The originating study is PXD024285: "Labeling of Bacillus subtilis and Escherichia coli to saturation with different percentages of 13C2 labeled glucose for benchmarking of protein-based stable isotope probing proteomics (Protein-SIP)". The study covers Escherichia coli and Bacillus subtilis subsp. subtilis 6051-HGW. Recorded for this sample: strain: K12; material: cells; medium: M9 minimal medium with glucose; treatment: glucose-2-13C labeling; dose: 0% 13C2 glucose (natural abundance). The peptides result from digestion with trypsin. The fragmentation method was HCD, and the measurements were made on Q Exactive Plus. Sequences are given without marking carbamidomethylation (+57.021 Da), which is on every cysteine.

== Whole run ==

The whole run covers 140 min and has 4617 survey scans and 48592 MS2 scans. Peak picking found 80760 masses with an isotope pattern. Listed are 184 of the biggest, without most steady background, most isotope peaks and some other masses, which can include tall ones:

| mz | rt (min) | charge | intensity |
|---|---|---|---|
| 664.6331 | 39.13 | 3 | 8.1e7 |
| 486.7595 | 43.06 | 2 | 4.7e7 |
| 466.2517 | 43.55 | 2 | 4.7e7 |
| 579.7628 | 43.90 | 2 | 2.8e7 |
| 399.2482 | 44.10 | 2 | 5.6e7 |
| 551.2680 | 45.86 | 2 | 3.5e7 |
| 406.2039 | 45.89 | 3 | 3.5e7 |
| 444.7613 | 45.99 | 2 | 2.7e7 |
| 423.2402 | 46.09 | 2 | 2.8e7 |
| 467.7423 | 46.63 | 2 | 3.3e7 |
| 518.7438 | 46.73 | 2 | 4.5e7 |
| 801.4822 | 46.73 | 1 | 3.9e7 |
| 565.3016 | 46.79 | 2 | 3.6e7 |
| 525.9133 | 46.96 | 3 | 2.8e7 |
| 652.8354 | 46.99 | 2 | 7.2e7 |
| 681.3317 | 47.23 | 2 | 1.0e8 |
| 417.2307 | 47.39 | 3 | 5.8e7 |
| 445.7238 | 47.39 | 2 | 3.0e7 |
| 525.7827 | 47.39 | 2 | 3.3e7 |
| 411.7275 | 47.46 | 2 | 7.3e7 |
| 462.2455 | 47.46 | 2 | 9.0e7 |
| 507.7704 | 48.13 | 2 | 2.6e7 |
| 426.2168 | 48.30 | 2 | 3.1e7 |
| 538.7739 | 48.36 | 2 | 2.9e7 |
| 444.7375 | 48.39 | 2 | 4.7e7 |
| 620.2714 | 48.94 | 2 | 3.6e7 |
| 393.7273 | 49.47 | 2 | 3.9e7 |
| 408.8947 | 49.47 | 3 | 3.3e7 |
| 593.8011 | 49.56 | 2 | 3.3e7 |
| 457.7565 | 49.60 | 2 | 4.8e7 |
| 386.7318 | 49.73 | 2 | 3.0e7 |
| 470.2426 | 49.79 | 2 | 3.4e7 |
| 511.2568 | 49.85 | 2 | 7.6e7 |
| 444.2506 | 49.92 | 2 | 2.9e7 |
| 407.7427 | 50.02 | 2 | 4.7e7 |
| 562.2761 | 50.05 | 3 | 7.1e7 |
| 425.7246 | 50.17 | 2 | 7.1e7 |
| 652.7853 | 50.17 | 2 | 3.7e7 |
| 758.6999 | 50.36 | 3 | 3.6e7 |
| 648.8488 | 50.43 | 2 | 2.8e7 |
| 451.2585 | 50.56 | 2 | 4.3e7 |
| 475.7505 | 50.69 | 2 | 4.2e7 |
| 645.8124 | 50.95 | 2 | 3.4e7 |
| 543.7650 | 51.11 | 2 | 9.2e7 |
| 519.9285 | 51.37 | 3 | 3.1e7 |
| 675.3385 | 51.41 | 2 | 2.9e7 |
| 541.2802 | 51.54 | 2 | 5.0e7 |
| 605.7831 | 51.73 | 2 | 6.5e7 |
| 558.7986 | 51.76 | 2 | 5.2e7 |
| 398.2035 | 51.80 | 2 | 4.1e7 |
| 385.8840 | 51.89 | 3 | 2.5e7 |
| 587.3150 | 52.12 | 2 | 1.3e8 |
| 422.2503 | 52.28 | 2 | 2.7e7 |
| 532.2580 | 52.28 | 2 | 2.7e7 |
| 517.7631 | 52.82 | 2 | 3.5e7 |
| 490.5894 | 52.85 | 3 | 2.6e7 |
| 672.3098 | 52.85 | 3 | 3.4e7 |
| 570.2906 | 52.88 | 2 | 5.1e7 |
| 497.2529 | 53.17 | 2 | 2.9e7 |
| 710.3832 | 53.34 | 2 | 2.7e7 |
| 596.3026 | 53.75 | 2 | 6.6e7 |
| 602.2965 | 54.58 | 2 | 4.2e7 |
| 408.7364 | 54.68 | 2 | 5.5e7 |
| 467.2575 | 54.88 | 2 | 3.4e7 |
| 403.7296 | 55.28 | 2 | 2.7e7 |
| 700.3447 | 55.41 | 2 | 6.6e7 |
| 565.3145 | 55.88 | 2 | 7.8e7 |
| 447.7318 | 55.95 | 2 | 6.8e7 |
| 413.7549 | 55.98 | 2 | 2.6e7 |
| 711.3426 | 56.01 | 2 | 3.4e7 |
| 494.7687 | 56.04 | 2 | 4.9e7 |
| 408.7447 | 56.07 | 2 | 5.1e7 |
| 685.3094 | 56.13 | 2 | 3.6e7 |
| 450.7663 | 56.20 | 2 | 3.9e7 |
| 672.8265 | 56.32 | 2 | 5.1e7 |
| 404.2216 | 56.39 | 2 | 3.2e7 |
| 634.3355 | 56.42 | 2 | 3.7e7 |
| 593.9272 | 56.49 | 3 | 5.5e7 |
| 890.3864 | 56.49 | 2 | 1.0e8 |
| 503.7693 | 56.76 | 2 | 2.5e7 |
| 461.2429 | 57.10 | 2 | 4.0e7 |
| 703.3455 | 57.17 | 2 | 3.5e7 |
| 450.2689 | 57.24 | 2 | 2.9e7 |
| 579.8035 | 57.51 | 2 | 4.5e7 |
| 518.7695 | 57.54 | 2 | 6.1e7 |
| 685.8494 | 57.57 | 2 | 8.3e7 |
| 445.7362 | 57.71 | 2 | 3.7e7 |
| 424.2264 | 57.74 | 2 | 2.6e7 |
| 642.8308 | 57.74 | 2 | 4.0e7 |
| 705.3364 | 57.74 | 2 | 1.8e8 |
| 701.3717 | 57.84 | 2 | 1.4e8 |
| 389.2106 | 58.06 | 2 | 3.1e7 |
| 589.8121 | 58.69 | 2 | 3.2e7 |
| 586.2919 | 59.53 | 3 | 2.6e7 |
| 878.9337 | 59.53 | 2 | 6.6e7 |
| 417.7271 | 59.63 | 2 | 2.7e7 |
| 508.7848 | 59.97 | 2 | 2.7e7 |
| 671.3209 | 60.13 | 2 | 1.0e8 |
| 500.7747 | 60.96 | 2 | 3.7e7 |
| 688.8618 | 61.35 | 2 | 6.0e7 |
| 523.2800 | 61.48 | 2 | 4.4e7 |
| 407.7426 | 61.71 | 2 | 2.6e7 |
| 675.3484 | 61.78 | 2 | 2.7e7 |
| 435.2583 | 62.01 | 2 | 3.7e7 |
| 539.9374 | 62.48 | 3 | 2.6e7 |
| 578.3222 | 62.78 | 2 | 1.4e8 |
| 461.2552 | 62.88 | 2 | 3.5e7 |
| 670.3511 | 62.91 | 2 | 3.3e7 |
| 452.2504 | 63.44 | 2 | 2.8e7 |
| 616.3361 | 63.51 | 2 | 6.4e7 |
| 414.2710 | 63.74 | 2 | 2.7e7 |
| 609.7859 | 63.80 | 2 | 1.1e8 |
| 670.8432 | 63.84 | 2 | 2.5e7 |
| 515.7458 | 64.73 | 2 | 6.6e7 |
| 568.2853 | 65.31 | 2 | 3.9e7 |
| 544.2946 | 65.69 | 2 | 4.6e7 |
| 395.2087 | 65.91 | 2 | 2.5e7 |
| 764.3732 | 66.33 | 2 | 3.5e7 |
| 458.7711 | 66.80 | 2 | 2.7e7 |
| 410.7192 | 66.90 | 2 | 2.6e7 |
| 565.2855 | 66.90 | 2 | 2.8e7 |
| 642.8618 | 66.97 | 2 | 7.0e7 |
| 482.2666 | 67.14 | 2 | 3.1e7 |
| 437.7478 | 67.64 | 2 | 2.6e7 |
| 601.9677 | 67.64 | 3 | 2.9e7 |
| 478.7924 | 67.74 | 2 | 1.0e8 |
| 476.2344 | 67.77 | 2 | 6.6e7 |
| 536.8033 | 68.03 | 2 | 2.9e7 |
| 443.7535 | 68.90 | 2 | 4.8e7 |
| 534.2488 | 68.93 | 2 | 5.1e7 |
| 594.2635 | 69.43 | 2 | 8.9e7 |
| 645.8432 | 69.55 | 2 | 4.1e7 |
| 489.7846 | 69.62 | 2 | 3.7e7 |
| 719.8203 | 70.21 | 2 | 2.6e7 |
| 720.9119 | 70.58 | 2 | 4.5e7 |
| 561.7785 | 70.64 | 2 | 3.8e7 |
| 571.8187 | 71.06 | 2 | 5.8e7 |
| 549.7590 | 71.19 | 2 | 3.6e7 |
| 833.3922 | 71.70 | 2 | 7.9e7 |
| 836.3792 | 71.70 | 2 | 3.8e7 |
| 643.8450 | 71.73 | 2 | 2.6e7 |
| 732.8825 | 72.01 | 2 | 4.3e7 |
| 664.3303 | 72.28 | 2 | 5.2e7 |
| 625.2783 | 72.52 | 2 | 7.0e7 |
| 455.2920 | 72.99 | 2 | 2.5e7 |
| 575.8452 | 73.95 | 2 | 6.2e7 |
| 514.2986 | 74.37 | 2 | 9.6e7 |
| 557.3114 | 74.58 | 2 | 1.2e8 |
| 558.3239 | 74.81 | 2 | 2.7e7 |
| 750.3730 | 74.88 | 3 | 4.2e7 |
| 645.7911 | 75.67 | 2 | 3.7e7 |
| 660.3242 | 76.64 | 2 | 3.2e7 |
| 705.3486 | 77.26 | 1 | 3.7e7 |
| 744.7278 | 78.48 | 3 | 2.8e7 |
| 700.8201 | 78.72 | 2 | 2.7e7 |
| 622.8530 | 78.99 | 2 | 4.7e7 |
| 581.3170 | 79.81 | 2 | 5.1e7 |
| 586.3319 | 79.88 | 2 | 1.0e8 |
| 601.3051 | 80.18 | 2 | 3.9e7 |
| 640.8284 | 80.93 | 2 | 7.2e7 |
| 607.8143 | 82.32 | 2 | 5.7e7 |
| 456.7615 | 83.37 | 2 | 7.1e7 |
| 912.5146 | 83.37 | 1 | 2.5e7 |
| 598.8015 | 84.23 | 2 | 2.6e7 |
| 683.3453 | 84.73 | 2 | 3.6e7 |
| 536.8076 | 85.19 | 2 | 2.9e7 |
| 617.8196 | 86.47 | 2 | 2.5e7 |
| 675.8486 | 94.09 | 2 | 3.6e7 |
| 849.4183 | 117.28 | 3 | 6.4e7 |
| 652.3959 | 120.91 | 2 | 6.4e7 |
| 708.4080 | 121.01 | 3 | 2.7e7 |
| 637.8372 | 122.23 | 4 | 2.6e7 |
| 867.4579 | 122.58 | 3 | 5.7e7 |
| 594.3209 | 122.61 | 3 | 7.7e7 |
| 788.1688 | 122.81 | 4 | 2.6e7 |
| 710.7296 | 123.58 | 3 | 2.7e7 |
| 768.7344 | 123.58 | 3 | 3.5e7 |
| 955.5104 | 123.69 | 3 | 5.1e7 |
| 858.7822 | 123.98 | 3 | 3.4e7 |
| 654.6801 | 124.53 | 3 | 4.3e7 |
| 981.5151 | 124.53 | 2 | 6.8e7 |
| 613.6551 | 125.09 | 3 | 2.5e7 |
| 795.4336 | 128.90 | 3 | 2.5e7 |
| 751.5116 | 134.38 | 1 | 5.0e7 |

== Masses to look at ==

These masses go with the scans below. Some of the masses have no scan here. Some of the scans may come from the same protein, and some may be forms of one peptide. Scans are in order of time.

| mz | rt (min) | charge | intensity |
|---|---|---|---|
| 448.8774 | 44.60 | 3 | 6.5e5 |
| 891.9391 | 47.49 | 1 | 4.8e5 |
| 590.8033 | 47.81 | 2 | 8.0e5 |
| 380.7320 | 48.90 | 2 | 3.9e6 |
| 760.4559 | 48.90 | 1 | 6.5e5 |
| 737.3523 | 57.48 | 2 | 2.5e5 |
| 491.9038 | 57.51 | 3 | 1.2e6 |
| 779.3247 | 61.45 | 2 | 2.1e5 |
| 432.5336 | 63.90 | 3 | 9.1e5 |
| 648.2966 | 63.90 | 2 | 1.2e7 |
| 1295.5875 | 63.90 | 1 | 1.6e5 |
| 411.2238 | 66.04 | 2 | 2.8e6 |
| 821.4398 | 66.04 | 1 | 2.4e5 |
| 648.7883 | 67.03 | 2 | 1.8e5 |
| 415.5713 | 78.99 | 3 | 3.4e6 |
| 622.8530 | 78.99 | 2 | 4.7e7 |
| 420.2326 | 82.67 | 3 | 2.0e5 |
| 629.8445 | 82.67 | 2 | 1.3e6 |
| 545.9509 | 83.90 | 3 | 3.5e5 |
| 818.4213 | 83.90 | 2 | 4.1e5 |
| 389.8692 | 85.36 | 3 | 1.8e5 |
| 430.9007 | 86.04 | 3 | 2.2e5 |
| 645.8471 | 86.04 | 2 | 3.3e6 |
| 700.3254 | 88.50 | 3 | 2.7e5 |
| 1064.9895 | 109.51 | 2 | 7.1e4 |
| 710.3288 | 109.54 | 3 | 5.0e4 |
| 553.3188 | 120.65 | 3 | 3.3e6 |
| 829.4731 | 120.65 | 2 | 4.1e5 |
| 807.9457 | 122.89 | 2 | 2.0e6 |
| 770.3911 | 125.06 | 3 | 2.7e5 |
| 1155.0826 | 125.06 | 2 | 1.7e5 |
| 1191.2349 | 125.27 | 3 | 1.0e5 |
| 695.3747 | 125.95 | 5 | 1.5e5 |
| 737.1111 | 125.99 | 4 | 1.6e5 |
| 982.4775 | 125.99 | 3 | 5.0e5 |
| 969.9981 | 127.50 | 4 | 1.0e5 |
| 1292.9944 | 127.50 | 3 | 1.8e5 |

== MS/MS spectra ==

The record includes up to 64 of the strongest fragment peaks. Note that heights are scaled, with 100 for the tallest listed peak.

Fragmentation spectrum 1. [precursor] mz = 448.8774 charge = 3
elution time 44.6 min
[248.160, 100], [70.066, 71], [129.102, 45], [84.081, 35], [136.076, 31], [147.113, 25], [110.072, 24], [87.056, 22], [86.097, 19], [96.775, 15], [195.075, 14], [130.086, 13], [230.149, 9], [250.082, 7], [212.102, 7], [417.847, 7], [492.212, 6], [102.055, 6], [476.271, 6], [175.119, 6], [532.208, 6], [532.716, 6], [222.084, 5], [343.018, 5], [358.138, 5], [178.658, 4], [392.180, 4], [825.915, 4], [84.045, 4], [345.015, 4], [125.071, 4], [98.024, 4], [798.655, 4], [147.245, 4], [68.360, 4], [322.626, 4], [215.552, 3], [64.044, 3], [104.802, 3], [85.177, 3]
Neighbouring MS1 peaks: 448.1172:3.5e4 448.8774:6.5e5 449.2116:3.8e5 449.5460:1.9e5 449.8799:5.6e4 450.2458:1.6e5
Interpretation: NPNNEHYLDTK, probability 0.80
Source protein: GTP cyclohydrolase-2 (ribA, P0A7I8), if the peptide is right
What each peak is: 147.113 y1, 248.160 y2, 476.271 y4, 212.102 b2, 129.102 y1-H2O, 130.086 y1-NH3, 230.149 y2-H2O, 195.075 b2-NH3, 87.056 a1, 358.138 internal-NNE, 392.180 internal-YLD, 70.066 Imm-P, 84.045 Imm-E-H2O, 84.081 Imm-K-NH3, 86.097 Imm-L/I, 102.055 Imm-E, 110.072 Imm-H, 136.076 Imm-Y

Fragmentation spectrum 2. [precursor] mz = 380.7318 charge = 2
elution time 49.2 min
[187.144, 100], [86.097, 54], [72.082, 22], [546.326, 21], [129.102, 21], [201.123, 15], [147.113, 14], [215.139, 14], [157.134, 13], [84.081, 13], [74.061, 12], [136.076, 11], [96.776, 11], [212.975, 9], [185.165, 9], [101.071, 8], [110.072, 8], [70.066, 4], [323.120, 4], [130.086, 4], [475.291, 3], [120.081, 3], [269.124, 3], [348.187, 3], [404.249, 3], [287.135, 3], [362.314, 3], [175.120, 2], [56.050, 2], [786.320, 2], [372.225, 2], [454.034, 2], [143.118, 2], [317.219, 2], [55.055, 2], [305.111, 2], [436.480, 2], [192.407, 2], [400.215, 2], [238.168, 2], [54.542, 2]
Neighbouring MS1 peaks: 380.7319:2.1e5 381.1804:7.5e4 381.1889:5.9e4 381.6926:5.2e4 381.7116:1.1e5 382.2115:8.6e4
Interpretation: TLAASGIK, probability 0.99
Source protein: Enoyl-[acyl-carrier-protein] reductase [NADH] FabI (fabI, P0AEK5)
What each peak is: 147.113 y1, 317.219 y3, 404.249 y4, 475.291 y5, 546.326 y6, 215.139 b2, 129.102 y1-H2O, 130.086 y1-NH3, 74.061 a1, 187.144 a2, 287.135 internal-AASG, 84.081 Imm-K-NH3, 86.097 Imm-L/I

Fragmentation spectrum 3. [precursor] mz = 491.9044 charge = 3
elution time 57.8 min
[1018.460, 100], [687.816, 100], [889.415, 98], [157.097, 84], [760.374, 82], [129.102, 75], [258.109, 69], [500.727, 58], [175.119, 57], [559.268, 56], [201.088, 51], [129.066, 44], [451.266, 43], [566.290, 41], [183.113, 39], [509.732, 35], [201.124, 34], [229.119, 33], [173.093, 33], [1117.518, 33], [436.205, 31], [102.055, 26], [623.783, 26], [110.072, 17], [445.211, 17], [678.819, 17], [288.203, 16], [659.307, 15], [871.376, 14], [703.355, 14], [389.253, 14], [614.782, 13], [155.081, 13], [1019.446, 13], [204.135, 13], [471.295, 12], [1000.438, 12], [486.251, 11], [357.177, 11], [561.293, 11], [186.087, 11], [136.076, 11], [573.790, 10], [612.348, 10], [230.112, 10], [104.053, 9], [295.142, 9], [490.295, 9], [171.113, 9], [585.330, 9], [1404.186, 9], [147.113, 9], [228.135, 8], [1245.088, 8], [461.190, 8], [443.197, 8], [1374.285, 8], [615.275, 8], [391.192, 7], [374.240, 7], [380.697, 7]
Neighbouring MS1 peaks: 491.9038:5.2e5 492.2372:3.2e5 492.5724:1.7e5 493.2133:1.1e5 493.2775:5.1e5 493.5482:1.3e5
Interpretation: VGAEVEEGHDYIR, probability 0.99
Source protein: 3-phosphoshikimate 1-carboxyvinyltransferase (aroA, P0A6D4)
What each peak is: 175.119 y1, 288.203 y2, 451.266 y3, 566.290 y4, 703.355 y5, 760.374 y6, 889.415 y7, 445.211 y7++, 1018.460 y8, 509.732 y8++, 1117.518 y9, 559.268 y9++, 623.783 y10++, 659.307 y11++, 687.816 y12++, 157.097 b2, 228.135 b3, 357.177 b4, 436.205 y7-H2O++, 500.727 y8-H2O++, 614.782 y10-H2O++, 615.275 y10-NH3++, 678.819 y12-H2O++, 129.102 a2, 129.066 internal-GA, 173.093 internal-AE-CO, 201.088 internal-AE, 201.124 internal-EV-CO, 229.119 internal-EV, 258.109 internal-GAE, 102.055 Imm-E, 110.072 Imm-H, 136.076 Imm-Y

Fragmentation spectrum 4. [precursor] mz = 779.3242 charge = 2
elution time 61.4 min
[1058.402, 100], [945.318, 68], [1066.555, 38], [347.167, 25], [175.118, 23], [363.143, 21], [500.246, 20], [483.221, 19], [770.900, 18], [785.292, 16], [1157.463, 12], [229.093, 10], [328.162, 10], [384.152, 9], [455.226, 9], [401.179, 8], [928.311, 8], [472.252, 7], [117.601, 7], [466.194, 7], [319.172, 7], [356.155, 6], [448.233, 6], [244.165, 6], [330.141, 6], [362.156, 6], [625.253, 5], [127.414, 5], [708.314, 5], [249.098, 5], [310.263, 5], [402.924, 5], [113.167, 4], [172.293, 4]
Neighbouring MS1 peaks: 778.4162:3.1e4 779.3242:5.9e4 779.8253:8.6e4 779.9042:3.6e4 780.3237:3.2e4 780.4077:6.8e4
Interpretation: ATNNVICCYDGDR, probability 0.99
Source protein: DNA primase (dnaG, P0ABS6)
What each peak is: 175.118 y1, 347.167 y3, 625.253 y5, 785.292 y6, 945.318 y7, 1058.402 y8, 1157.463 y9, 401.179 b4, 500.246 b5, 330.141 y3-NH3, 928.311 y7-NH3, 384.152 b4-NH3, 483.221 b5-NH3, 472.252 a5, 229.093 internal-NN, 328.162 internal-NNV

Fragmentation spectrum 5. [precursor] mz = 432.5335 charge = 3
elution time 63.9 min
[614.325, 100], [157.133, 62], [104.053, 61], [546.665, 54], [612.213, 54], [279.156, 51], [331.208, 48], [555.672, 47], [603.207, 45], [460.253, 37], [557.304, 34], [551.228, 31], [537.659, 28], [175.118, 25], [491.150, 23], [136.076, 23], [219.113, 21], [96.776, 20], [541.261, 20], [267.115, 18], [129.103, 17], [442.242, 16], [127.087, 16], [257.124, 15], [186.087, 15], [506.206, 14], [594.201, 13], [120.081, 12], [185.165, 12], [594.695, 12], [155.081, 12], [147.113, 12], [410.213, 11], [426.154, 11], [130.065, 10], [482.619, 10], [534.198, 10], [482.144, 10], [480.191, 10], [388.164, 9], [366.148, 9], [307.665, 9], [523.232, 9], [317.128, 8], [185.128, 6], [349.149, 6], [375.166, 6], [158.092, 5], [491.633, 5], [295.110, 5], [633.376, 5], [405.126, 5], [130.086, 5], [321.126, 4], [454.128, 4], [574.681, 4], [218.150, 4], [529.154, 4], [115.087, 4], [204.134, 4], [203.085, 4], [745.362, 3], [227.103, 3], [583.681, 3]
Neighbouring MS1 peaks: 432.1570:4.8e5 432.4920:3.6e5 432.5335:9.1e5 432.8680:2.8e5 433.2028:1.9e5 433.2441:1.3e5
Interpretation: YMANAMGPEGVR, probability 0.99
Source protein: Enoyl-[acyl-carrier-protein] reductase [NADH] FabI (fabI, P0AEK5)
What each peak is: 175.118 y1, 331.208 y3, 460.253 y4, 557.304 y5, 279.156 y5++, 614.325 y6, 307.665 y6++, 745.362 y7, 295.110 b2, 366.148 b3, 480.191 b4, 551.228 b5, 158.092 y1-NH3, 442.242 y4-H2O, 534.198 b5-NH3, 267.115 a2, 523.232 a5, 127.087 internal-GP-CO, 155.081 internal-GP, 186.087 internal-AN, 203.085 internal-MA, 227.103 internal-PE, 257.124 internal-ANA, 317.128 internal-MAN, 388.164 internal-MANA, 104.053 Imm-M, 136.076 Imm-Y

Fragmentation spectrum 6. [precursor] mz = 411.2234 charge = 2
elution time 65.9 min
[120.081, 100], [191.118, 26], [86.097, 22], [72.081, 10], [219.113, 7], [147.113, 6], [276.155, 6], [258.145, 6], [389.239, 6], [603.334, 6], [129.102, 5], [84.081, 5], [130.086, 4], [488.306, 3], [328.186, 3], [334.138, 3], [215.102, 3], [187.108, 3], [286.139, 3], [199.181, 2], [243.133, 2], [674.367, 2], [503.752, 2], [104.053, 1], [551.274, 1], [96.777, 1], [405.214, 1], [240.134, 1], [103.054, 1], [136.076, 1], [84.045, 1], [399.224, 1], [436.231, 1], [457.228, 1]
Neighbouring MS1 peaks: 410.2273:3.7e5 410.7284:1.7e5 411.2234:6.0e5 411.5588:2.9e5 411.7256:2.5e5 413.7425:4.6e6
Interpretation: FADVLEK, probability 0.99
Source protein: 3-phosphoshikimate 1-carboxyvinyltransferase (aroA, P0A6D4)
What each peak is: 147.113 y1, 276.155 y2, 389.239 y3, 488.306 y4, 603.334 y5, 674.367 y6, 219.113 b2, 334.138 b3, 129.102 y1-H2O, 130.086 y1-NH3, 258.145 y2-H2O, 191.118 a2, 187.108 internal-DV-CO, 215.102 internal-DV, 243.133 internal-LE, 286.139 internal-ADV, 328.186 internal-DVL, 399.224 internal-ADVL, 457.228 internal-DVLE, 72.081 Imm-V, 84.045 Imm-E-H2O, 84.081 Imm-K-NH3, 86.097 Imm-L/I, 120.081 Imm-F

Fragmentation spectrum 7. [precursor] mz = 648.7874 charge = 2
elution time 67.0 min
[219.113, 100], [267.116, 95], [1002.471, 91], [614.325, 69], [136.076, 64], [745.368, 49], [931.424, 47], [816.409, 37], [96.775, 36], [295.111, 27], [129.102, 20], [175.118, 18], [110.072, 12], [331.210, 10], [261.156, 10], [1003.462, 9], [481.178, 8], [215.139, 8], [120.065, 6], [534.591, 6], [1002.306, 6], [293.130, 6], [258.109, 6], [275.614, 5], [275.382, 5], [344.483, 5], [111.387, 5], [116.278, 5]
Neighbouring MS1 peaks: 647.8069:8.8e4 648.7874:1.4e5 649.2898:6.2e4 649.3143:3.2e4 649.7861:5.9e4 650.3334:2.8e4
Compared with scan 5, the neutral mass is about 0.98 Da heavier. Shared peaks include scan 5's b2, y1, y3, y6 and y7. Shifted by that mass: that scan's b4 to 481.178.
Interpretation: YMAN[+0.9840]AMGPEGVR, probability 0.99
Source protein: Enoyl-[acyl-carrier-protein] reductase [NADH] FabI (fabI, P0AEK5)
What each peak is: 175.118 y1, 331.210 y3, 614.325 y6, 745.368 y7, 816.409 y8, 931.424 y9, 1002.471 y10, 295.111 b2, 481.178 b4, 267.116 a2, 258.109 internal-AN[+0.9840]A, 136.076 Imm-Y

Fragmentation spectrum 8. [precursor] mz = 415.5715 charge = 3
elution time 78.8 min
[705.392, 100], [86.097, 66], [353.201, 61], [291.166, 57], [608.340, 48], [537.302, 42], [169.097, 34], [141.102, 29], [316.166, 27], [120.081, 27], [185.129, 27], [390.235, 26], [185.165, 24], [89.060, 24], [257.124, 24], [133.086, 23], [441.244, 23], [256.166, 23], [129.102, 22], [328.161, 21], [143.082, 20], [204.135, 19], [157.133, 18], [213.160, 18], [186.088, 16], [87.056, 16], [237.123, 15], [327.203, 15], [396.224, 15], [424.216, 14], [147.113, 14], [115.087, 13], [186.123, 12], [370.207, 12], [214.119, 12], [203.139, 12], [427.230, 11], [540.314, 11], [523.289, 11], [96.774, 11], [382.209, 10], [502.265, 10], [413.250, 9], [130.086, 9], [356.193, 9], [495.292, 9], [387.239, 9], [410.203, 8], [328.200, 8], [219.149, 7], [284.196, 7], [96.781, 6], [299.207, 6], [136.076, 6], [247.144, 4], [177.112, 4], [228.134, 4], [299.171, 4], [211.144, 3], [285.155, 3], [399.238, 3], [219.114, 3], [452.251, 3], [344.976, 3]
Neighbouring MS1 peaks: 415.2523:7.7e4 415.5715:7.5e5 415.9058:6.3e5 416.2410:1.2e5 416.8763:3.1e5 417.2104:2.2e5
Interpretation: IAAANVPAFVSGK, probability 0.99
Source protein: DNA-binding protein HU-alpha (hupA, P0ACF2)
What each peak is: 147.113 y1, 204.135 y2, 291.166 y3, 390.235 y4, 537.302 y5, 608.340 y6, 705.392 y7, 353.201 y7++, 185.129 b2, 256.166 b3, 327.203 b4, 441.244 b5, 540.314 b6, 129.102 y1-H2O, 130.086 y1-NH3, 186.123 y2-H2O, 424.216 b5-NH3, 523.289 b6-NH3, 157.133 a2, 299.207 a4, 413.250 a5, 115.087 internal-AA-CO, 141.102 internal-PA-CO, 143.082 internal-AA, 169.097 internal-PA, 186.088 internal-AN, 214.119 internal-NV, 219.114 internal-AF, 219.149 internal-FV-CO, 247.144 internal-FV, 257.124 internal-AAN, 285.155 internal-ANV, 316.166 internal-PAF, 328.161 internal-AAAN, 356.193 internal-AANV, 382.209 internal-ANVP, 502.265 internal-PAFVS, 86.097 Imm-L/I, 87.056 Imm-N, 120.081 Imm-F

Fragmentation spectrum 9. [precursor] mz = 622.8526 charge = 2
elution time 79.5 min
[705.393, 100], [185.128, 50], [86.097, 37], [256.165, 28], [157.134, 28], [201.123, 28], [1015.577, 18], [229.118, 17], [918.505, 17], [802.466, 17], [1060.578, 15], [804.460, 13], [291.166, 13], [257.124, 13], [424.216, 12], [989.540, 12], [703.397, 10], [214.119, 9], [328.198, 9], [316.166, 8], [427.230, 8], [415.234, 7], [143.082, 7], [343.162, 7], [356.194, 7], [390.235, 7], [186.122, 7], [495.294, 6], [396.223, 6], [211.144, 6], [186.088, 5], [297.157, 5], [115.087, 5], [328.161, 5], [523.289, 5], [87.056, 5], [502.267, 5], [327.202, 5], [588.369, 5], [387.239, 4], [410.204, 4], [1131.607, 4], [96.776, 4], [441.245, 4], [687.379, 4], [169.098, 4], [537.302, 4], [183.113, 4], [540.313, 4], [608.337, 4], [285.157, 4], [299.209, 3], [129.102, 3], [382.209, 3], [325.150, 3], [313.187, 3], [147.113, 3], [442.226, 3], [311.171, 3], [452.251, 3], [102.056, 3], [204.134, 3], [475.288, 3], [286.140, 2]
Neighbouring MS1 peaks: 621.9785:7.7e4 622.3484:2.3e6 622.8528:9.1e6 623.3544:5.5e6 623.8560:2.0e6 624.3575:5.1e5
Same neutral mass as scan 8, at another charge. Shared peaks include that scan's b6, y1, y2, y3, y4, y5, y6 and y7.
Interpretation: IAAANVPAFVSGK, probability 0.99
Source protein: DNA-binding protein HU-alpha (hupA, P0ACF2)
What each peak is: 147.113 y1, 204.134 y2, 291.166 y3, 390.235 y4, 537.302 y5, 608.337 y6, 705.393 y7, 804.460 y8, 918.505 y9, 989.540 y10, 1060.578 y11, 1131.607 y12, 185.128 b2, 256.165 b3, 327.202 b4, 441.245 b5, 540.313 b6, 129.102 y1-H2O, 186.122 y2-H2O, 687.379 y7-H2O, 424.216 b5-NH3, 523.289 b6-NH3, 157.134 a2, 299.209 a4, 115.087 internal-AA-CO, 143.082 internal-AA, 169.098 internal-PA, 186.088 internal-AN, 214.119 internal-NV, 257.124 internal-AAN, 285.157 internal-ANV, 311.171 internal-NVP, 316.166 internal-PAF, 328.161 internal-AAAN, 356.194 internal-AANV, 382.209 internal-ANVP, 415.234 internal-VPAF, 502.267 internal-PAFVS, 86.097 Imm-L/I, 87.056 Imm-N

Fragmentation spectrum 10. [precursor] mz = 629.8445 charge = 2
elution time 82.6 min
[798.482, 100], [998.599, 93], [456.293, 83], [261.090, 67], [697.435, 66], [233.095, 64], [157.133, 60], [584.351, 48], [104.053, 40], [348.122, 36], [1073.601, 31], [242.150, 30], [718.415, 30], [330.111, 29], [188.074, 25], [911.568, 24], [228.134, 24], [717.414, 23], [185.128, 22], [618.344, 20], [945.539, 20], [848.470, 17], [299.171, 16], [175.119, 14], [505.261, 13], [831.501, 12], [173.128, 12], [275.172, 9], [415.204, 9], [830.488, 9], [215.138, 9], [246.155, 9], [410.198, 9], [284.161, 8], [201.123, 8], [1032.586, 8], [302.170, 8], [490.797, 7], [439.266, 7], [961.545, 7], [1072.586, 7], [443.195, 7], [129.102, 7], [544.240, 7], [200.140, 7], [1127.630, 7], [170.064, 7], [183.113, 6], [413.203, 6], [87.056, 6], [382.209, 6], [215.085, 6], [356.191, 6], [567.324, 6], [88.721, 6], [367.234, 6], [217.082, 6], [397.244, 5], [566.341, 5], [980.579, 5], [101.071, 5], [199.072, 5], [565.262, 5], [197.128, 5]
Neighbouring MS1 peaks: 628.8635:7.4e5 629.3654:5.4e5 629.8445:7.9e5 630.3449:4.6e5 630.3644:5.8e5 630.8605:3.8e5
Interpretation: MESLTLQPIAR, probability 0.99
Source protein: 3-phosphoshikimate 1-carboxyvinyltransferase (aroA, P0A6D4)
What each peak is: 175.119 y1, 246.155 y2, 456.293 y4, 584.351 y5, 697.435 y6, 798.482 y7, 911.568 y8, 998.599 y9, 1127.630 y10, 261.090 b2, 348.122 b3, 439.266 y4-NH3, 567.324 y5-NH3, 980.579 y9-H2O, 490.797 y9-H2O++, 330.111 b3-H2O, 443.195 b4-H2O, 544.240 b5-H2O, 233.095 a2, 173.128 internal-SL-CO, 183.113 internal-SL-H2O, 197.128 internal-LT-H2O, 199.072 internal-ES-H2O, 201.123 internal-SL, 215.138 internal-LT, 217.082 internal-ES, 284.161 internal-SLT-H2O, 302.170 internal-SLT, 101.071 Imm-Q, 104.053 Imm-M
Likely also present: ALGANLVLTEGAK, charge 2, m/z 628.86; its peaks: 185.128 b2, 242.150 b3, 275.172 y3, 505.261 y5, 618.344 y6, 717.414 y7

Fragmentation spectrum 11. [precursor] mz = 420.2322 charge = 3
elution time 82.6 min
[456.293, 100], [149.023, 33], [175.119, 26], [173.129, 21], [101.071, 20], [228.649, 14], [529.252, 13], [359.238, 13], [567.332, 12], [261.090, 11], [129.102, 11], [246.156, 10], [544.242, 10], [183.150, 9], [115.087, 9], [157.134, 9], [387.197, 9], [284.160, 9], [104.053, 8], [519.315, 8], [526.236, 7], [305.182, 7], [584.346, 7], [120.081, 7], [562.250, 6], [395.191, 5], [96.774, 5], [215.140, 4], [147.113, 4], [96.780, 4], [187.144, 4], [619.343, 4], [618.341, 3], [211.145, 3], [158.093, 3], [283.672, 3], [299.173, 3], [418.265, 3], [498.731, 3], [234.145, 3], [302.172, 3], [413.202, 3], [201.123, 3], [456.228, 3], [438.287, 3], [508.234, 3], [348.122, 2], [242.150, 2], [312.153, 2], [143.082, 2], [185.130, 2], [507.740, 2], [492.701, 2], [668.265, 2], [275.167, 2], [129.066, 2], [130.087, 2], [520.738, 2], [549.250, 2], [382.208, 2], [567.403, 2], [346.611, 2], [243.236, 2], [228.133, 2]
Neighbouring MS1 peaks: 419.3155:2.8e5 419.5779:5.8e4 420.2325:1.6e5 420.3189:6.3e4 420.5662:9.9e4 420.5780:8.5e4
The same neutral mass as scan 10, at another charge and at about the same time. Recurring here: that scan's b2, b3, y1, y2, y4 and y5.
Interpretation: MESLTLQPIAR, probability 0.99
Source protein: 3-phosphoshikimate 1-carboxyvinyltransferase (aroA, P0A6D4)
What each peak is: 175.119 y1, 246.156 y2, 359.238 y3, 456.293 y4, 228.649 y4++, 584.346 y5, 261.090 b2, 348.122 b3, 562.250 b5, 158.093 y1-NH3, 567.332 y5-NH3, 544.242 b5-H2O, 157.134 internal-IA-CO, 173.129 internal-SL-CO, 183.150 internal-PI-CO, 185.130 internal-IA, 187.144 internal-LT-CO, 201.123 internal-SL, 211.145 internal-PI, 215.140 internal-LT, 242.150 internal-LQ, 284.160 internal-SLT-H2O, 302.172 internal-SLT, 101.071 Imm-Q, 104.053 Imm-M
Likely also present: INALETVTIASK, charge 3, m/z 420.58; its peaks: 147.113 y1, 228.133 b2, 234.145 y2, 299.173 b3, 305.182 y3, 418.265 y4, 519.315 y5

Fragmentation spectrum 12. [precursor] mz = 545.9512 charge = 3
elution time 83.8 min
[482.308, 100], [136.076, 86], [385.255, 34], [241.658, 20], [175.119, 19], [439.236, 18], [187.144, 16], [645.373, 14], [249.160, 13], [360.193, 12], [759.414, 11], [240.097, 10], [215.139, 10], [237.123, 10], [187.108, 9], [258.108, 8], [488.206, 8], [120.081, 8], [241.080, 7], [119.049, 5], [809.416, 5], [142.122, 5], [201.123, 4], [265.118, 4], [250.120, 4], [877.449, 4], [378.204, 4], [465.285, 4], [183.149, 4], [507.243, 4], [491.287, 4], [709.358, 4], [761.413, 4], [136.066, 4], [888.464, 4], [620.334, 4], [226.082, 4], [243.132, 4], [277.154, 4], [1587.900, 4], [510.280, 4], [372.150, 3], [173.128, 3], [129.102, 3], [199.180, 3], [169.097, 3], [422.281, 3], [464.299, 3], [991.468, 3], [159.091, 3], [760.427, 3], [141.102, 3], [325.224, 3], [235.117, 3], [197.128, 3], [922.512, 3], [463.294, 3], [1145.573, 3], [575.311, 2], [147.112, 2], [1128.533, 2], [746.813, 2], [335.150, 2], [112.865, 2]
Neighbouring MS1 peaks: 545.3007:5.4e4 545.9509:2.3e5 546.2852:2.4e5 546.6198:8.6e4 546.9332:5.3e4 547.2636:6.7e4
Interpretation: ITYLEQENYPPLR, probability 0.99
Source protein: 3-phosphoshikimate 1-carboxyvinyltransferase (aroA, P0A6D4)
What each peak is: 175.119 y1, 385.255 y3, 482.308 y4, 241.658 y4++, 645.373 y5, 759.414 y6, 888.464 y7, 1145.573 y9, 215.139 b2, 378.204 b3, 491.287 b4, 620.334 b5, 991.468 b8, 464.299 y4-H2O, 465.285 y4-NH3, 1128.533 y9-NH3, 197.128 b2-H2O, 360.193 b3-H2O, 187.144 a2, 463.294 a4, 237.123 internal-TY-CO, 240.097 internal-EQ-H2O, 243.132 internal-LE, 249.160 internal-YL-CO, 258.108 internal-EQ, 265.118 internal-TY, 277.154 internal-YL, 372.150 internal-QEN, 507.243 internal-TYLE, 136.076 Imm-Y

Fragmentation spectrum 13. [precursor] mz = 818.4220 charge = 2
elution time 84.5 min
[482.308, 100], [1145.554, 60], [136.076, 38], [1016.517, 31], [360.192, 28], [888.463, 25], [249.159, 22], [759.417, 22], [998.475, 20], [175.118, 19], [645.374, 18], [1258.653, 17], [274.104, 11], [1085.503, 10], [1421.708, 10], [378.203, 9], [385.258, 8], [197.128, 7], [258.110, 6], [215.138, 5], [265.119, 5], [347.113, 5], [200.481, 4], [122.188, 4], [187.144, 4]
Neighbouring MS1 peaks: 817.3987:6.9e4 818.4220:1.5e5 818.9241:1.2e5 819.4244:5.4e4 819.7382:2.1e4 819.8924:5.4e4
The same neutral mass as scan 12, at another charge. Recurring here: scan 12's b3, y1, y3, y4, y5, y6, y7 and y9.
Interpretation: ITYLEQENYPPLR, probability 0.99
Source protein: 3-phosphoshikimate 1-carboxyvinyltransferase (aroA, P0A6D4)
What each peak is: 175.118 y1, 385.258 y3, 482.308 y4, 645.374 y5, 759.417 y6, 888.463 y7, 1016.517 y8, 1145.554 y9, 1258.653 y10, 1421.708 y11, 215.138 b2, 378.203 b3, 197.128 b2-H2O, 360.192 b3-H2O, 187.144 a2, 258.110 internal-EQ, 265.119 internal-TY, 136.076 Imm-Y

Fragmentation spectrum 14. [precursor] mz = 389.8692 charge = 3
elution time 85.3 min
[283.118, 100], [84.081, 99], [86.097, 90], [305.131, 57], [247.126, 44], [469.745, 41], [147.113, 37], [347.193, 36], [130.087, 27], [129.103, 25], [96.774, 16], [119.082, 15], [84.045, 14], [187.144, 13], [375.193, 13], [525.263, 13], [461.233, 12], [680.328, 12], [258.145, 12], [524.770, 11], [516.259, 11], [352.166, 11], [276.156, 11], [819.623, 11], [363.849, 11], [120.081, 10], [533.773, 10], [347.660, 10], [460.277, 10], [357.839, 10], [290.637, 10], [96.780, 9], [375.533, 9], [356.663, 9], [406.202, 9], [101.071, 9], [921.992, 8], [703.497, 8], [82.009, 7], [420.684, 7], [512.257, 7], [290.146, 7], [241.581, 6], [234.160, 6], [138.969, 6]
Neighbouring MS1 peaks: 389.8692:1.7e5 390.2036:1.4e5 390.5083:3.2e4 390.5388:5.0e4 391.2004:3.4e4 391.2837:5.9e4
Interpretation: TQLIDVIAEK and a calcium ion in place of two protons (+37.947 Da), position not fixed by the fragments, probability 0.90
Source protein: DNA-binding protein HU-alpha (hupA, P0ACF2)
What each peak is: 147.113 y1, 276.156 y2, 347.193 y3, 460.277 y4, 356.663 y6++, 469.745 y8++, 533.773 y9++, 129.103 y1-H2O, 130.087 y1-NH3, 258.145 y2-H2O, 347.660 y6-H2O++, 461.233 y8-NH3++, 524.770 y9-H2O++, 525.263 y9-NH3++, 84.045 Imm-E-H2O, 84.081 Imm-K-NH3, 86.097 Imm-L/I, 101.071 Imm-Q

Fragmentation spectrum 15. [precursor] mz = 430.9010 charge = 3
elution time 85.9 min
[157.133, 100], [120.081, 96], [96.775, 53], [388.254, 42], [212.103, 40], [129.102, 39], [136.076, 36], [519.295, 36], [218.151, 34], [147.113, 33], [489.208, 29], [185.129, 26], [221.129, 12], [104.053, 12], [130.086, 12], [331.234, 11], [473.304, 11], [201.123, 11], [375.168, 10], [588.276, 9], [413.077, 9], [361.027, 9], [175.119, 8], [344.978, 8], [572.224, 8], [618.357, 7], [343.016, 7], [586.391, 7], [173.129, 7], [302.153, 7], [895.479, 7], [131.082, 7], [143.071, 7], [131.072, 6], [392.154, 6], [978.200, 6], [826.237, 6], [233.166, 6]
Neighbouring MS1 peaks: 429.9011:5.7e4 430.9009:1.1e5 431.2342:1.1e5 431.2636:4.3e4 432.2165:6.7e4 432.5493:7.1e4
Interpretation: AIPNYNVMGLAK, probability 0.99
Source protein: Enoyl-[acyl-carrier-protein] reductase [NADH] FabI (fabI, P0AEK5)
What each peak is: 147.113 y1, 218.151 y2, 331.234 y3, 388.254 y4, 519.295 y5, 618.357 y6, 895.479 y8, 185.129 b2, 129.102 y1-H2O, 130.086 y1-NH3, 201.123 y2-NH3, 157.133 a2, 212.103 internal-PN, 302.153 internal-MGL, 375.168 internal-PNY, 392.154 internal-NYN, 489.208 internal-PNYN, 588.276 internal-PNYNV, 104.053 Imm-M, 136.076 Imm-Y

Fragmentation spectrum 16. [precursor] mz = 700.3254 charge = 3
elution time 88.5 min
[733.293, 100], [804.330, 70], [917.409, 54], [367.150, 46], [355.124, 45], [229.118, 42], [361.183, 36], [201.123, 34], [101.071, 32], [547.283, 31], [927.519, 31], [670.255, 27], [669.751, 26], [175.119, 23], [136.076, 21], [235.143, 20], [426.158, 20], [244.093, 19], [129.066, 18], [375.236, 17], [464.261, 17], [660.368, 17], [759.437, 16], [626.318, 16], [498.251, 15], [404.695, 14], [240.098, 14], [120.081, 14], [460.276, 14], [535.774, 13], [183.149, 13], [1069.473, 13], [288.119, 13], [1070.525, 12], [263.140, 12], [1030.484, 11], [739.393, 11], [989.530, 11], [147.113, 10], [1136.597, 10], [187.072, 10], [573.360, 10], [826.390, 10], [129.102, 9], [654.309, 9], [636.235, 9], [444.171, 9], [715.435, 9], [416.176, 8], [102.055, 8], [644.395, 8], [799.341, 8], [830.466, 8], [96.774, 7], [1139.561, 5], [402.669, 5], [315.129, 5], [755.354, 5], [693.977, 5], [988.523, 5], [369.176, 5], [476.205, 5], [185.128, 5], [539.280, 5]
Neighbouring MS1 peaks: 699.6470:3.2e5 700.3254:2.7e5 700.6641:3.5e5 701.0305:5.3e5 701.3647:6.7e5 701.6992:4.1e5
Interpretation: EQDAPITADQLLAPCDGER, probability 0.99
Source protein: Malate synthase A (aceB, P08997)
What each peak is: 175.119 y1, 361.183 y3, 476.205 y4, 636.235 y5, 733.293 y6, 367.150 y6++, 804.330 y7, 402.669 y7++, 917.409 y8, 1030.484 y9, 444.171 b4, 654.309 b6, 755.354 b7, 826.390 b8, 1069.473 b10, 240.098 b2-H2O, 355.124 b3-H2O, 426.158 b4-H2O, 102.055 a1, 416.176 a4, 626.318 a6, 185.128 internal-LA, 187.072 internal-DA, 244.093 internal-QD, 288.119 internal-TAD, 315.129 internal-QDA, 498.251 internal-PITAD, 101.071 Imm-Q

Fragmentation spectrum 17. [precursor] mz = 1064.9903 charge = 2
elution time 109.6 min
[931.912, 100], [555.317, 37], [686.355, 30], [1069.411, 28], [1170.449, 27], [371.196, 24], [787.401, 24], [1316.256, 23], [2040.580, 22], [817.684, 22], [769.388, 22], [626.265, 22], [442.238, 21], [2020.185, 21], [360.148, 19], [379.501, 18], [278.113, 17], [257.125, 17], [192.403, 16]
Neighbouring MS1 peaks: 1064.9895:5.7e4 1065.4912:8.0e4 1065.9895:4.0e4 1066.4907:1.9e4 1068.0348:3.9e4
Interpretation: LEQALMTPDTDEYYNAAAL, probability 0.90
Source protein: Biotin synthase (bioB, Q8X825)
What each peak is: 371.196 b3, 442.238 b4, 555.317 b5, 686.355 b6, 787.401 b7, 769.388 b7-H2O, 257.125 internal-NAA

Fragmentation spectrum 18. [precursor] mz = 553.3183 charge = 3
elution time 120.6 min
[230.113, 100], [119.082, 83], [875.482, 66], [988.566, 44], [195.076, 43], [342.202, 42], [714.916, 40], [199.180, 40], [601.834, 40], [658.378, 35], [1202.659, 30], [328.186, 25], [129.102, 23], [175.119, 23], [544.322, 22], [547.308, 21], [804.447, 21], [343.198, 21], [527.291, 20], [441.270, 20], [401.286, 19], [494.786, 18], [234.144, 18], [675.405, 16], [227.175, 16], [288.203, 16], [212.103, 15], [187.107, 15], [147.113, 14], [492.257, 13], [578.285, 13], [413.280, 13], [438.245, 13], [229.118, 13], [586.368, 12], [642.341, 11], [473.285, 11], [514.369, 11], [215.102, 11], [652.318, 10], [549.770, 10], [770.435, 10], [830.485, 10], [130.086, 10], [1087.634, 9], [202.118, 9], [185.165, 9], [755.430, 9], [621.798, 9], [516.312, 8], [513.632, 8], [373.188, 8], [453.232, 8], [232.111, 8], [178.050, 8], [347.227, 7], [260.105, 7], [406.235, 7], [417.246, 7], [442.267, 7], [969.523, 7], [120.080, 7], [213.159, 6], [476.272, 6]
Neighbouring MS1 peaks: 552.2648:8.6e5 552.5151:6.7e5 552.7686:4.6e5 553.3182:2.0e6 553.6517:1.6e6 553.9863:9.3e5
Relative to scan 14, the neutral mass is about 490.35 Da heavier. Shared peaks include scan 14's y1. Moved by the same mass, divided by the ion's charge: scan 14's y6++ to 601.834 (y11++ here), y8++ to 714.916 (y13++ here).
Interpretation: TQLIDVIAEKAELSK, probability 0.99
Source protein: DNA-binding protein HU-alpha (hupA, P0ACF2)
What each peak is: 147.113 y1, 234.144 y2, 347.227 y3, 476.272 y4, 547.308 y5, 675.405 y6, 804.447 y7, 875.482 y8, 438.245 y8++, 988.566 y9, 494.786 y9++, 1087.634 y10, 544.322 y10++, 1202.659 y11, 601.834 y11++, 658.378 y12++, 714.916 y13++, 230.113 b2, 343.198 b3, 129.102 y1-H2O, 130.086 y1-NH3, 770.435 y14-NH3++, 212.103 b2-H2O, 202.118 a2, 185.165 internal-VI-CO, 187.107 internal-DV-CO, 199.180 internal-LI-CO, 213.159 internal-VI, 215.102 internal-DV, 227.175 internal-LI, 229.118 internal-ID, 328.186 internal-IDV, 342.202 internal-LID, 441.270 internal-LIDV, 442.267 internal-IAEK

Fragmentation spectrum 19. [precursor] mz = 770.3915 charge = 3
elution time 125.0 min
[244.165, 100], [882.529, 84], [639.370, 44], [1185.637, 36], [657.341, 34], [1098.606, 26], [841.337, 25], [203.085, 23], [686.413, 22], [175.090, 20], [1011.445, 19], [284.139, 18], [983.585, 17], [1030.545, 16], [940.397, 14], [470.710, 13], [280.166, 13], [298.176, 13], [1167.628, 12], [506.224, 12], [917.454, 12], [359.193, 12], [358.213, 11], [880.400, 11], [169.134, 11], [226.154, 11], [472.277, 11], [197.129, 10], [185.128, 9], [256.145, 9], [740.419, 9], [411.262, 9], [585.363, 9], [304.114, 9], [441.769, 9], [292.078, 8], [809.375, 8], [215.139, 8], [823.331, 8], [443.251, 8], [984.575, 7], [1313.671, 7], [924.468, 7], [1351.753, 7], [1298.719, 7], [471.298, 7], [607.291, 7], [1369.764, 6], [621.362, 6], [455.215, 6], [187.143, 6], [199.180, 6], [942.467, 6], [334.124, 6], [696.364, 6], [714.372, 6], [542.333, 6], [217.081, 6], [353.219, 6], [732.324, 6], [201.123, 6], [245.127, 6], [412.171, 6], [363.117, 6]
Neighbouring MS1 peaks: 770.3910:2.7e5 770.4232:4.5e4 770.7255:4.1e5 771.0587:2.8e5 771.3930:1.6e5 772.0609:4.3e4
Interpretation: MAMCFSLVALSDTPVTILDPK, probability 0.99
Source protein: 3-phosphoshikimate 1-carboxyvinyltransferase (aroA, P0A6D4)
What each peak is: 244.165 y2, 359.193 y3, 472.277 y4, 585.363 y5, 686.413 y6, 882.529 y8, 441.769 y8++, 983.585 y9, 1098.606 y10, 1185.637 y11, 1298.719 y12, 1369.764 y13, 203.085 b2, 334.124 b3, 841.337 b7, 1011.445 b9, 226.154 y2-H2O, 1167.628 y11-H2O, 1351.753 y13-H2O, 823.331 b7-H2O, 175.090 a2, 169.134 internal-PV-CO, 185.128 internal-AL, 187.143 internal-TI-CO, 197.129 internal-PV, 201.123 internal-SL, 215.139 internal-TI, 217.081 internal-DT, 280.166 internal-TPV-H2O, 292.078 internal-MC, 298.176 internal-TPV, 304.114 internal-SDT, 363.117 internal-AMC, 411.262 internal-PVTI, 443.251 internal-TILD, 639.370 internal-PVTILD

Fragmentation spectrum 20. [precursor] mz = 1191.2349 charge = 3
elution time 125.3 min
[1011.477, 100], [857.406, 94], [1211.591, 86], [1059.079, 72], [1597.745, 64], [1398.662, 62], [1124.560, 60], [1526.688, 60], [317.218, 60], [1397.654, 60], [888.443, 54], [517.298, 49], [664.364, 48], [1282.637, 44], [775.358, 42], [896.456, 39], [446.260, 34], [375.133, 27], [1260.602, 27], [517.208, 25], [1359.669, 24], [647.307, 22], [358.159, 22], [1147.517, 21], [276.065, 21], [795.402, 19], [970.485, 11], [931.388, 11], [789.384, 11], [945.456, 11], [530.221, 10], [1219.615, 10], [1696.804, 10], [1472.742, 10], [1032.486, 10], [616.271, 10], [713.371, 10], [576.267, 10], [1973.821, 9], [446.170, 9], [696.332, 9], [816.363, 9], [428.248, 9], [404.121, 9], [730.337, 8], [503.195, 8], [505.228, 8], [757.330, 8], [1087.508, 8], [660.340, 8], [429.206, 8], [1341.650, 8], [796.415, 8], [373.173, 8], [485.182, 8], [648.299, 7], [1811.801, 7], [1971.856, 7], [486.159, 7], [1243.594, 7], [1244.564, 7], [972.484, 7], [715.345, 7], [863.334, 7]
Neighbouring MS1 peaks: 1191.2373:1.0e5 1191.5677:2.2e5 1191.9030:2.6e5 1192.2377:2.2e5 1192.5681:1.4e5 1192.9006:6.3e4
Interpretation: VEEFAAQLGSDIVLQCDVAEDASIDTMFAELGK, probability 0.99
Source protein: Enoyl-[acyl-carrier-protein] reductase [NADH] FabI (fabI, P0AEK5)
What each peak is: 317.218 y3, 446.260 y4, 517.298 y5, 664.364 y6, 795.402 y7, 896.456 y8, 1011.477 y9, 1124.560 y10, 1211.591 y11, 1282.637 y12, 1397.654 y13, 1526.688 y14, 1597.745 y15, 1696.804 y16, 1811.801 y17, 1971.856 y18, 358.159 b3, 505.228 b4, 576.267 b5, 647.307 b6, 775.358 b7, 888.443 b8, 945.456 b9, 1032.486 b10, 1147.517 b11, 1260.602 b12, 1359.669 b13, 1472.742 b14, 428.248 y4-H2O, 1243.594 b12-NH3, 1341.650 b13-H2O, 276.065 internal-CD, 373.173 internal-LGSD, 375.133 internal-CDV, 404.121 internal-QCD, 446.170 internal-CDVA, 517.208 internal-LQCD, 1398.662 y13 13C

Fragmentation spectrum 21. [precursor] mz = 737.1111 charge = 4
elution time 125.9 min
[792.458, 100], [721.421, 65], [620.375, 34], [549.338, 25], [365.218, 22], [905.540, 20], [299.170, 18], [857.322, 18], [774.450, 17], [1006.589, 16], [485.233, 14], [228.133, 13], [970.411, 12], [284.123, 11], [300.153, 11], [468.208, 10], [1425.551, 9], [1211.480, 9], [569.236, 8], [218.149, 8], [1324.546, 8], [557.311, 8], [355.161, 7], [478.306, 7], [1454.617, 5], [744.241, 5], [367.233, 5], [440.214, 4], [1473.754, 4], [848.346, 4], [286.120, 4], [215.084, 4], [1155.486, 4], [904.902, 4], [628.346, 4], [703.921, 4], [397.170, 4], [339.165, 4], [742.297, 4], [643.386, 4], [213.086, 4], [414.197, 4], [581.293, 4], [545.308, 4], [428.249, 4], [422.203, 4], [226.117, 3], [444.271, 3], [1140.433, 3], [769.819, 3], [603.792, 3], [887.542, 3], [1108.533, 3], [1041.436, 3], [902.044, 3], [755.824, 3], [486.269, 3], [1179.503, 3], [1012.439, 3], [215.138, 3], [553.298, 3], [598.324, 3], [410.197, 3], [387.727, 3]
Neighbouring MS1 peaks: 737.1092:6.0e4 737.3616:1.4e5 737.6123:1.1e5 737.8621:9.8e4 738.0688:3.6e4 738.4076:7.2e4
Interpretation: GELNAIDMDMNHIPDAAMTIATAALFAK, probability 0.99
Source protein: 3-phosphoshikimate 1-carboxyvinyltransferase (aroA, P0A6D4)
What each peak is: 218.149 y2, 365.218 y3, 478.306 y4, 549.338 y5, 620.375 y6, 721.421 y7, 792.458 y8, 905.540 y9, 1006.589 y10, 300.153 b3, 414.197 b4, 485.233 b5, 598.324 b6, 1454.617 b13, 904.902 b17++, 970.411 b18++, 774.450 y8-H2O, 387.727 y8-H2O++, 887.542 y9-H2O, 444.271 y9-H2O++, 1473.754 y15-H2O, 1108.533 y21-NH3++, 397.170 b4-NH3, 468.208 b5-NH3, 581.293 b6-NH3, 1012.439 b19-NH3++, 213.086 internal-PD, 215.138 internal-TI, 228.133 internal-LN, 284.123 internal-PDA, 299.170 internal-LNA, 355.161 internal-PDAA

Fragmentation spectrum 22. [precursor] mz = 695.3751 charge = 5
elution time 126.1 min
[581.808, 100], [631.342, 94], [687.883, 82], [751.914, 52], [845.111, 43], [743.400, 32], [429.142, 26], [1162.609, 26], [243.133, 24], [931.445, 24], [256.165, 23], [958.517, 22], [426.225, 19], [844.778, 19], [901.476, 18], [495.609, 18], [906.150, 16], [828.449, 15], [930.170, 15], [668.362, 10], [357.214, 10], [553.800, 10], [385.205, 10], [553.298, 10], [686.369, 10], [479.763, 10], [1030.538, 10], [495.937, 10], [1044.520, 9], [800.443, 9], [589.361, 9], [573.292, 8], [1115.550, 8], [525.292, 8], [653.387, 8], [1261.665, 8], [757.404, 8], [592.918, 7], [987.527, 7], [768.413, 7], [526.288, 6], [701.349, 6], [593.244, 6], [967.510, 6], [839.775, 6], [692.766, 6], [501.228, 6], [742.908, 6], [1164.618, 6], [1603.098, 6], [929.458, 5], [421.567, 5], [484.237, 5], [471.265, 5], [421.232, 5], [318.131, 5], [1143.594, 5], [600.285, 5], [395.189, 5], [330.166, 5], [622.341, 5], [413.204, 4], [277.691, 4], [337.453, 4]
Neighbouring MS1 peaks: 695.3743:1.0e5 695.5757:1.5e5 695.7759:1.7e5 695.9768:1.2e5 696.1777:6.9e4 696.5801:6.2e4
Interpretation: AALESTLAAITESLKEGDAVQLVGFGTFKVNHR, probability 0.99
Source protein: DNA-binding protein HU-alpha (hupA, P0ACF2)
What each peak is: 426.225 y3, 525.292 y4, 653.387 y5, 800.443 y6, 958.517 y8, 479.763 y8++, 553.298 y9++, 1162.609 y10, 581.808 y10++, 1261.665 y11, 631.342 y11++, 421.232 y11+++, 687.883 y12++, 751.914 y13++, 987.527 y18++, 844.778 y23+++, 906.150 y25+++, 967.510 y27+++, 256.165 b3, 385.205 b4, 573.292 b6, 686.369 b7, 757.404 b8, 828.449 b9, 622.341 y11-H2O++, 742.908 y13-H2O++, 743.400 y13-NH3++, 668.362 b7-H2O, 357.214 a4, 243.133 internal-LE, 318.131 internal-EST, 330.166 internal-LES, 421.567 y11+++ 13C, 553.800 y9++ 13C, 845.111 y23+++ 13C

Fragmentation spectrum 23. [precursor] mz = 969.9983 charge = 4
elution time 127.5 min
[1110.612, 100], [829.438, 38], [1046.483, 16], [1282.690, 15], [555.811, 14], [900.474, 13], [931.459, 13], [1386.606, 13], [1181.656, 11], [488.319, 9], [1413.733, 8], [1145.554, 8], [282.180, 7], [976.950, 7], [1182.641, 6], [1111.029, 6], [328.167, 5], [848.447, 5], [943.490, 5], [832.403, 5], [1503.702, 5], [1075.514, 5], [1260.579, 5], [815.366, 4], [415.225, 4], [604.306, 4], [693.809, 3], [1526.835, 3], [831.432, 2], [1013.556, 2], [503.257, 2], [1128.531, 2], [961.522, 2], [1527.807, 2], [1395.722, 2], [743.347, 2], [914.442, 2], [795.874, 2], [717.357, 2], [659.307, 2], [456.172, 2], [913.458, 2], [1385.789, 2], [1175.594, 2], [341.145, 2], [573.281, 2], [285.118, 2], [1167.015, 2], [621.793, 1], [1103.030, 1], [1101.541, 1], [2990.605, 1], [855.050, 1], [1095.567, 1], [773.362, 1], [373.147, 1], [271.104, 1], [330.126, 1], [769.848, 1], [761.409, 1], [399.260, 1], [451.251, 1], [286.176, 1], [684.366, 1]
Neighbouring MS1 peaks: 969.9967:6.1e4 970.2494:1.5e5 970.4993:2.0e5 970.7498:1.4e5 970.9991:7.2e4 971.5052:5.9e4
Interpretation: LQGGFTGGNVDVDGSVSSQFLTALLMTAPLAPEDTVIR, probability 0.90
Source protein: 3-phosphoshikimate 1-carboxyvinyltransferase (aroA, P0A6D4)
What each peak is: 488.319 y4, 829.438 y7, 415.225 y7++, 900.474 y8, 1013.556 y9, 1110.612 y10, 555.811 y10++, 1181.656 y11, 1282.690 y12, 1413.733 y13, 1526.835 y14, 503.257 b5, 604.306 b6, 931.459 b10, 1046.483 b11, 1145.554 b12, 1260.579 b13, 1503.702 b16, 1395.722 y13-H2O, 815.366 b9-NH3, 913.458 b10-H2O, 914.442 b10-NH3, 1128.531 b12-NH3, 1386.606 b15-H2O, 282.180 internal-APL, 286.176 internal-LTA, 330.126 internal-DVD, 399.260 internal-LTAL

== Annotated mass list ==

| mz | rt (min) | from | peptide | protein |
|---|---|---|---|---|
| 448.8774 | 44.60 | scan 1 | NPNNEHYLDTK (uncertain) | ribA, if the peptide is right |
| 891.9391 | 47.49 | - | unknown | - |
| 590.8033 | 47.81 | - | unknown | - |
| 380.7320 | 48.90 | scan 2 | TLAASGIK | fabI |
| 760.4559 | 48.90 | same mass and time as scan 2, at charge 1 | TLAASGIK | fabI |
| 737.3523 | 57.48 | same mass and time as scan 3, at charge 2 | VGAEVEEGHDYIR | aroA |
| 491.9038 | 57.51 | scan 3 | VGAEVEEGHDYIR | aroA |
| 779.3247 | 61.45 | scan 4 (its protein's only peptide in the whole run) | ATNNVICCYDGDR | dnaG (rests on one peptide) |
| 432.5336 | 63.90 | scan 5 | YMANAMGPEGVR | fabI |
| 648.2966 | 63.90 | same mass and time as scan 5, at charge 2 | YMANAMGPEGVR | fabI |
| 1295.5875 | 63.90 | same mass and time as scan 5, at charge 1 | YMANAMGPEGVR | fabI |
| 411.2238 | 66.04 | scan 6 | FADVLEK | aroA |
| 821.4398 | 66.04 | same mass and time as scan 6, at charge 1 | FADVLEK | aroA |
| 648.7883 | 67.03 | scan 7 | YMAN[+0.9840]AMGPEGVR | fabI |
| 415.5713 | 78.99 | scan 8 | IAAANVPAFVSGK | hupA |
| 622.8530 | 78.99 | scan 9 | IAAANVPAFVSGK | hupA |
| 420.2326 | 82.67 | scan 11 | MESLTLQPIAR | aroA |
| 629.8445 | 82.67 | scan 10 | MESLTLQPIAR | aroA |
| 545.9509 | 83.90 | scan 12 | ITYLEQENYPPLR | aroA |
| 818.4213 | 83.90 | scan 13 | ITYLEQENYPPLR | aroA |
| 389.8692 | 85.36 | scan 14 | TQLIDVIAEK with a calcium ion in place of two protons (+37.947 Da); the site is not settled | hupA |
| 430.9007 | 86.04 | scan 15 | AIPNYNVMGLAK | fabI |
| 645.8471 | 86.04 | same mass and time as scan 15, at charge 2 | AIPNYNVMGLAK | fabI |
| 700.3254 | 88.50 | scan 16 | EQDAPITADQLLAPCDGER | aceB |
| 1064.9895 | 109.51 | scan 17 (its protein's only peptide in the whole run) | LEQALMTPDTDEYYNAAAL | bioB (rests on one peptide) |
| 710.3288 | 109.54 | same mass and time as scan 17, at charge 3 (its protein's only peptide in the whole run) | LEQALMTPDTDEYYNAAAL | bioB (rests on one peptide) |
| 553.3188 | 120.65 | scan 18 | TQLIDVIAEKAELSK | hupA |
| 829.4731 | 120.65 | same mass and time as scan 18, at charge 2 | TQLIDVIAEKAELSK | hupA |
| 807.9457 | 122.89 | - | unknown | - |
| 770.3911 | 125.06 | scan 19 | MAMCFSLVALSDTPVTILDPK | aroA |
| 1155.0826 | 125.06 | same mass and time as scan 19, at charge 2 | MAMCFSLVALSDTPVTILDPK | aroA |
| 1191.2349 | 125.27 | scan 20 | VEEFAAQLGSDIVLQCDVAEDASIDTMFAELGK | fabI |
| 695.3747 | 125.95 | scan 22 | AALESTLAAITESLKEGDAVQLVGFGTFKVNHR | hupA |
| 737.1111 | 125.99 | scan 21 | GELNAIDMDMNHIPDAAMTIATAALFAK | aroA |
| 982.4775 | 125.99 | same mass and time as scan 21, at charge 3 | GELNAIDMDMNHIPDAAMTIATAALFAK | aroA |
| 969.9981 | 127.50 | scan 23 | LQGGFTGGNVDVDGSVSSQFLTALLMTAPLAPEDTVIR | aroA |
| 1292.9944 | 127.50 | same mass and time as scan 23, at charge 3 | LQGGFTGGNVDVDGSVSSQFLTALLMTAPLAPEDTVIR | aroA |

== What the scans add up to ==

- Scans 2, 5, 7, 15 and 20: 4 peptides of Enoyl-[acyl-carrier-protein] reductase [NADH] FabI (fabI, P0AEK5). These scans cover residues 48-80, 152-163, 172-183 and 194-201 of its 262 residues.
- Scans 3, 6, 10, 11, 12, 13, 19, 21 and 23: 7 peptides of 3-phosphoshikimate 1-carboxyvinyltransferase (aroA, P0A6D4). These scans cover residues 1-11, 140-190, 276-282, 299-326, 355-367 and 387-407 of its 427 residues.
- Scans 8, 9, 14, 18 and 22: 4 peptides of DNA-binding protein HU-alpha (hupA, P0ACF2). These scans cover residues 4-18, 23-55 and 71-83 of its 90 residues.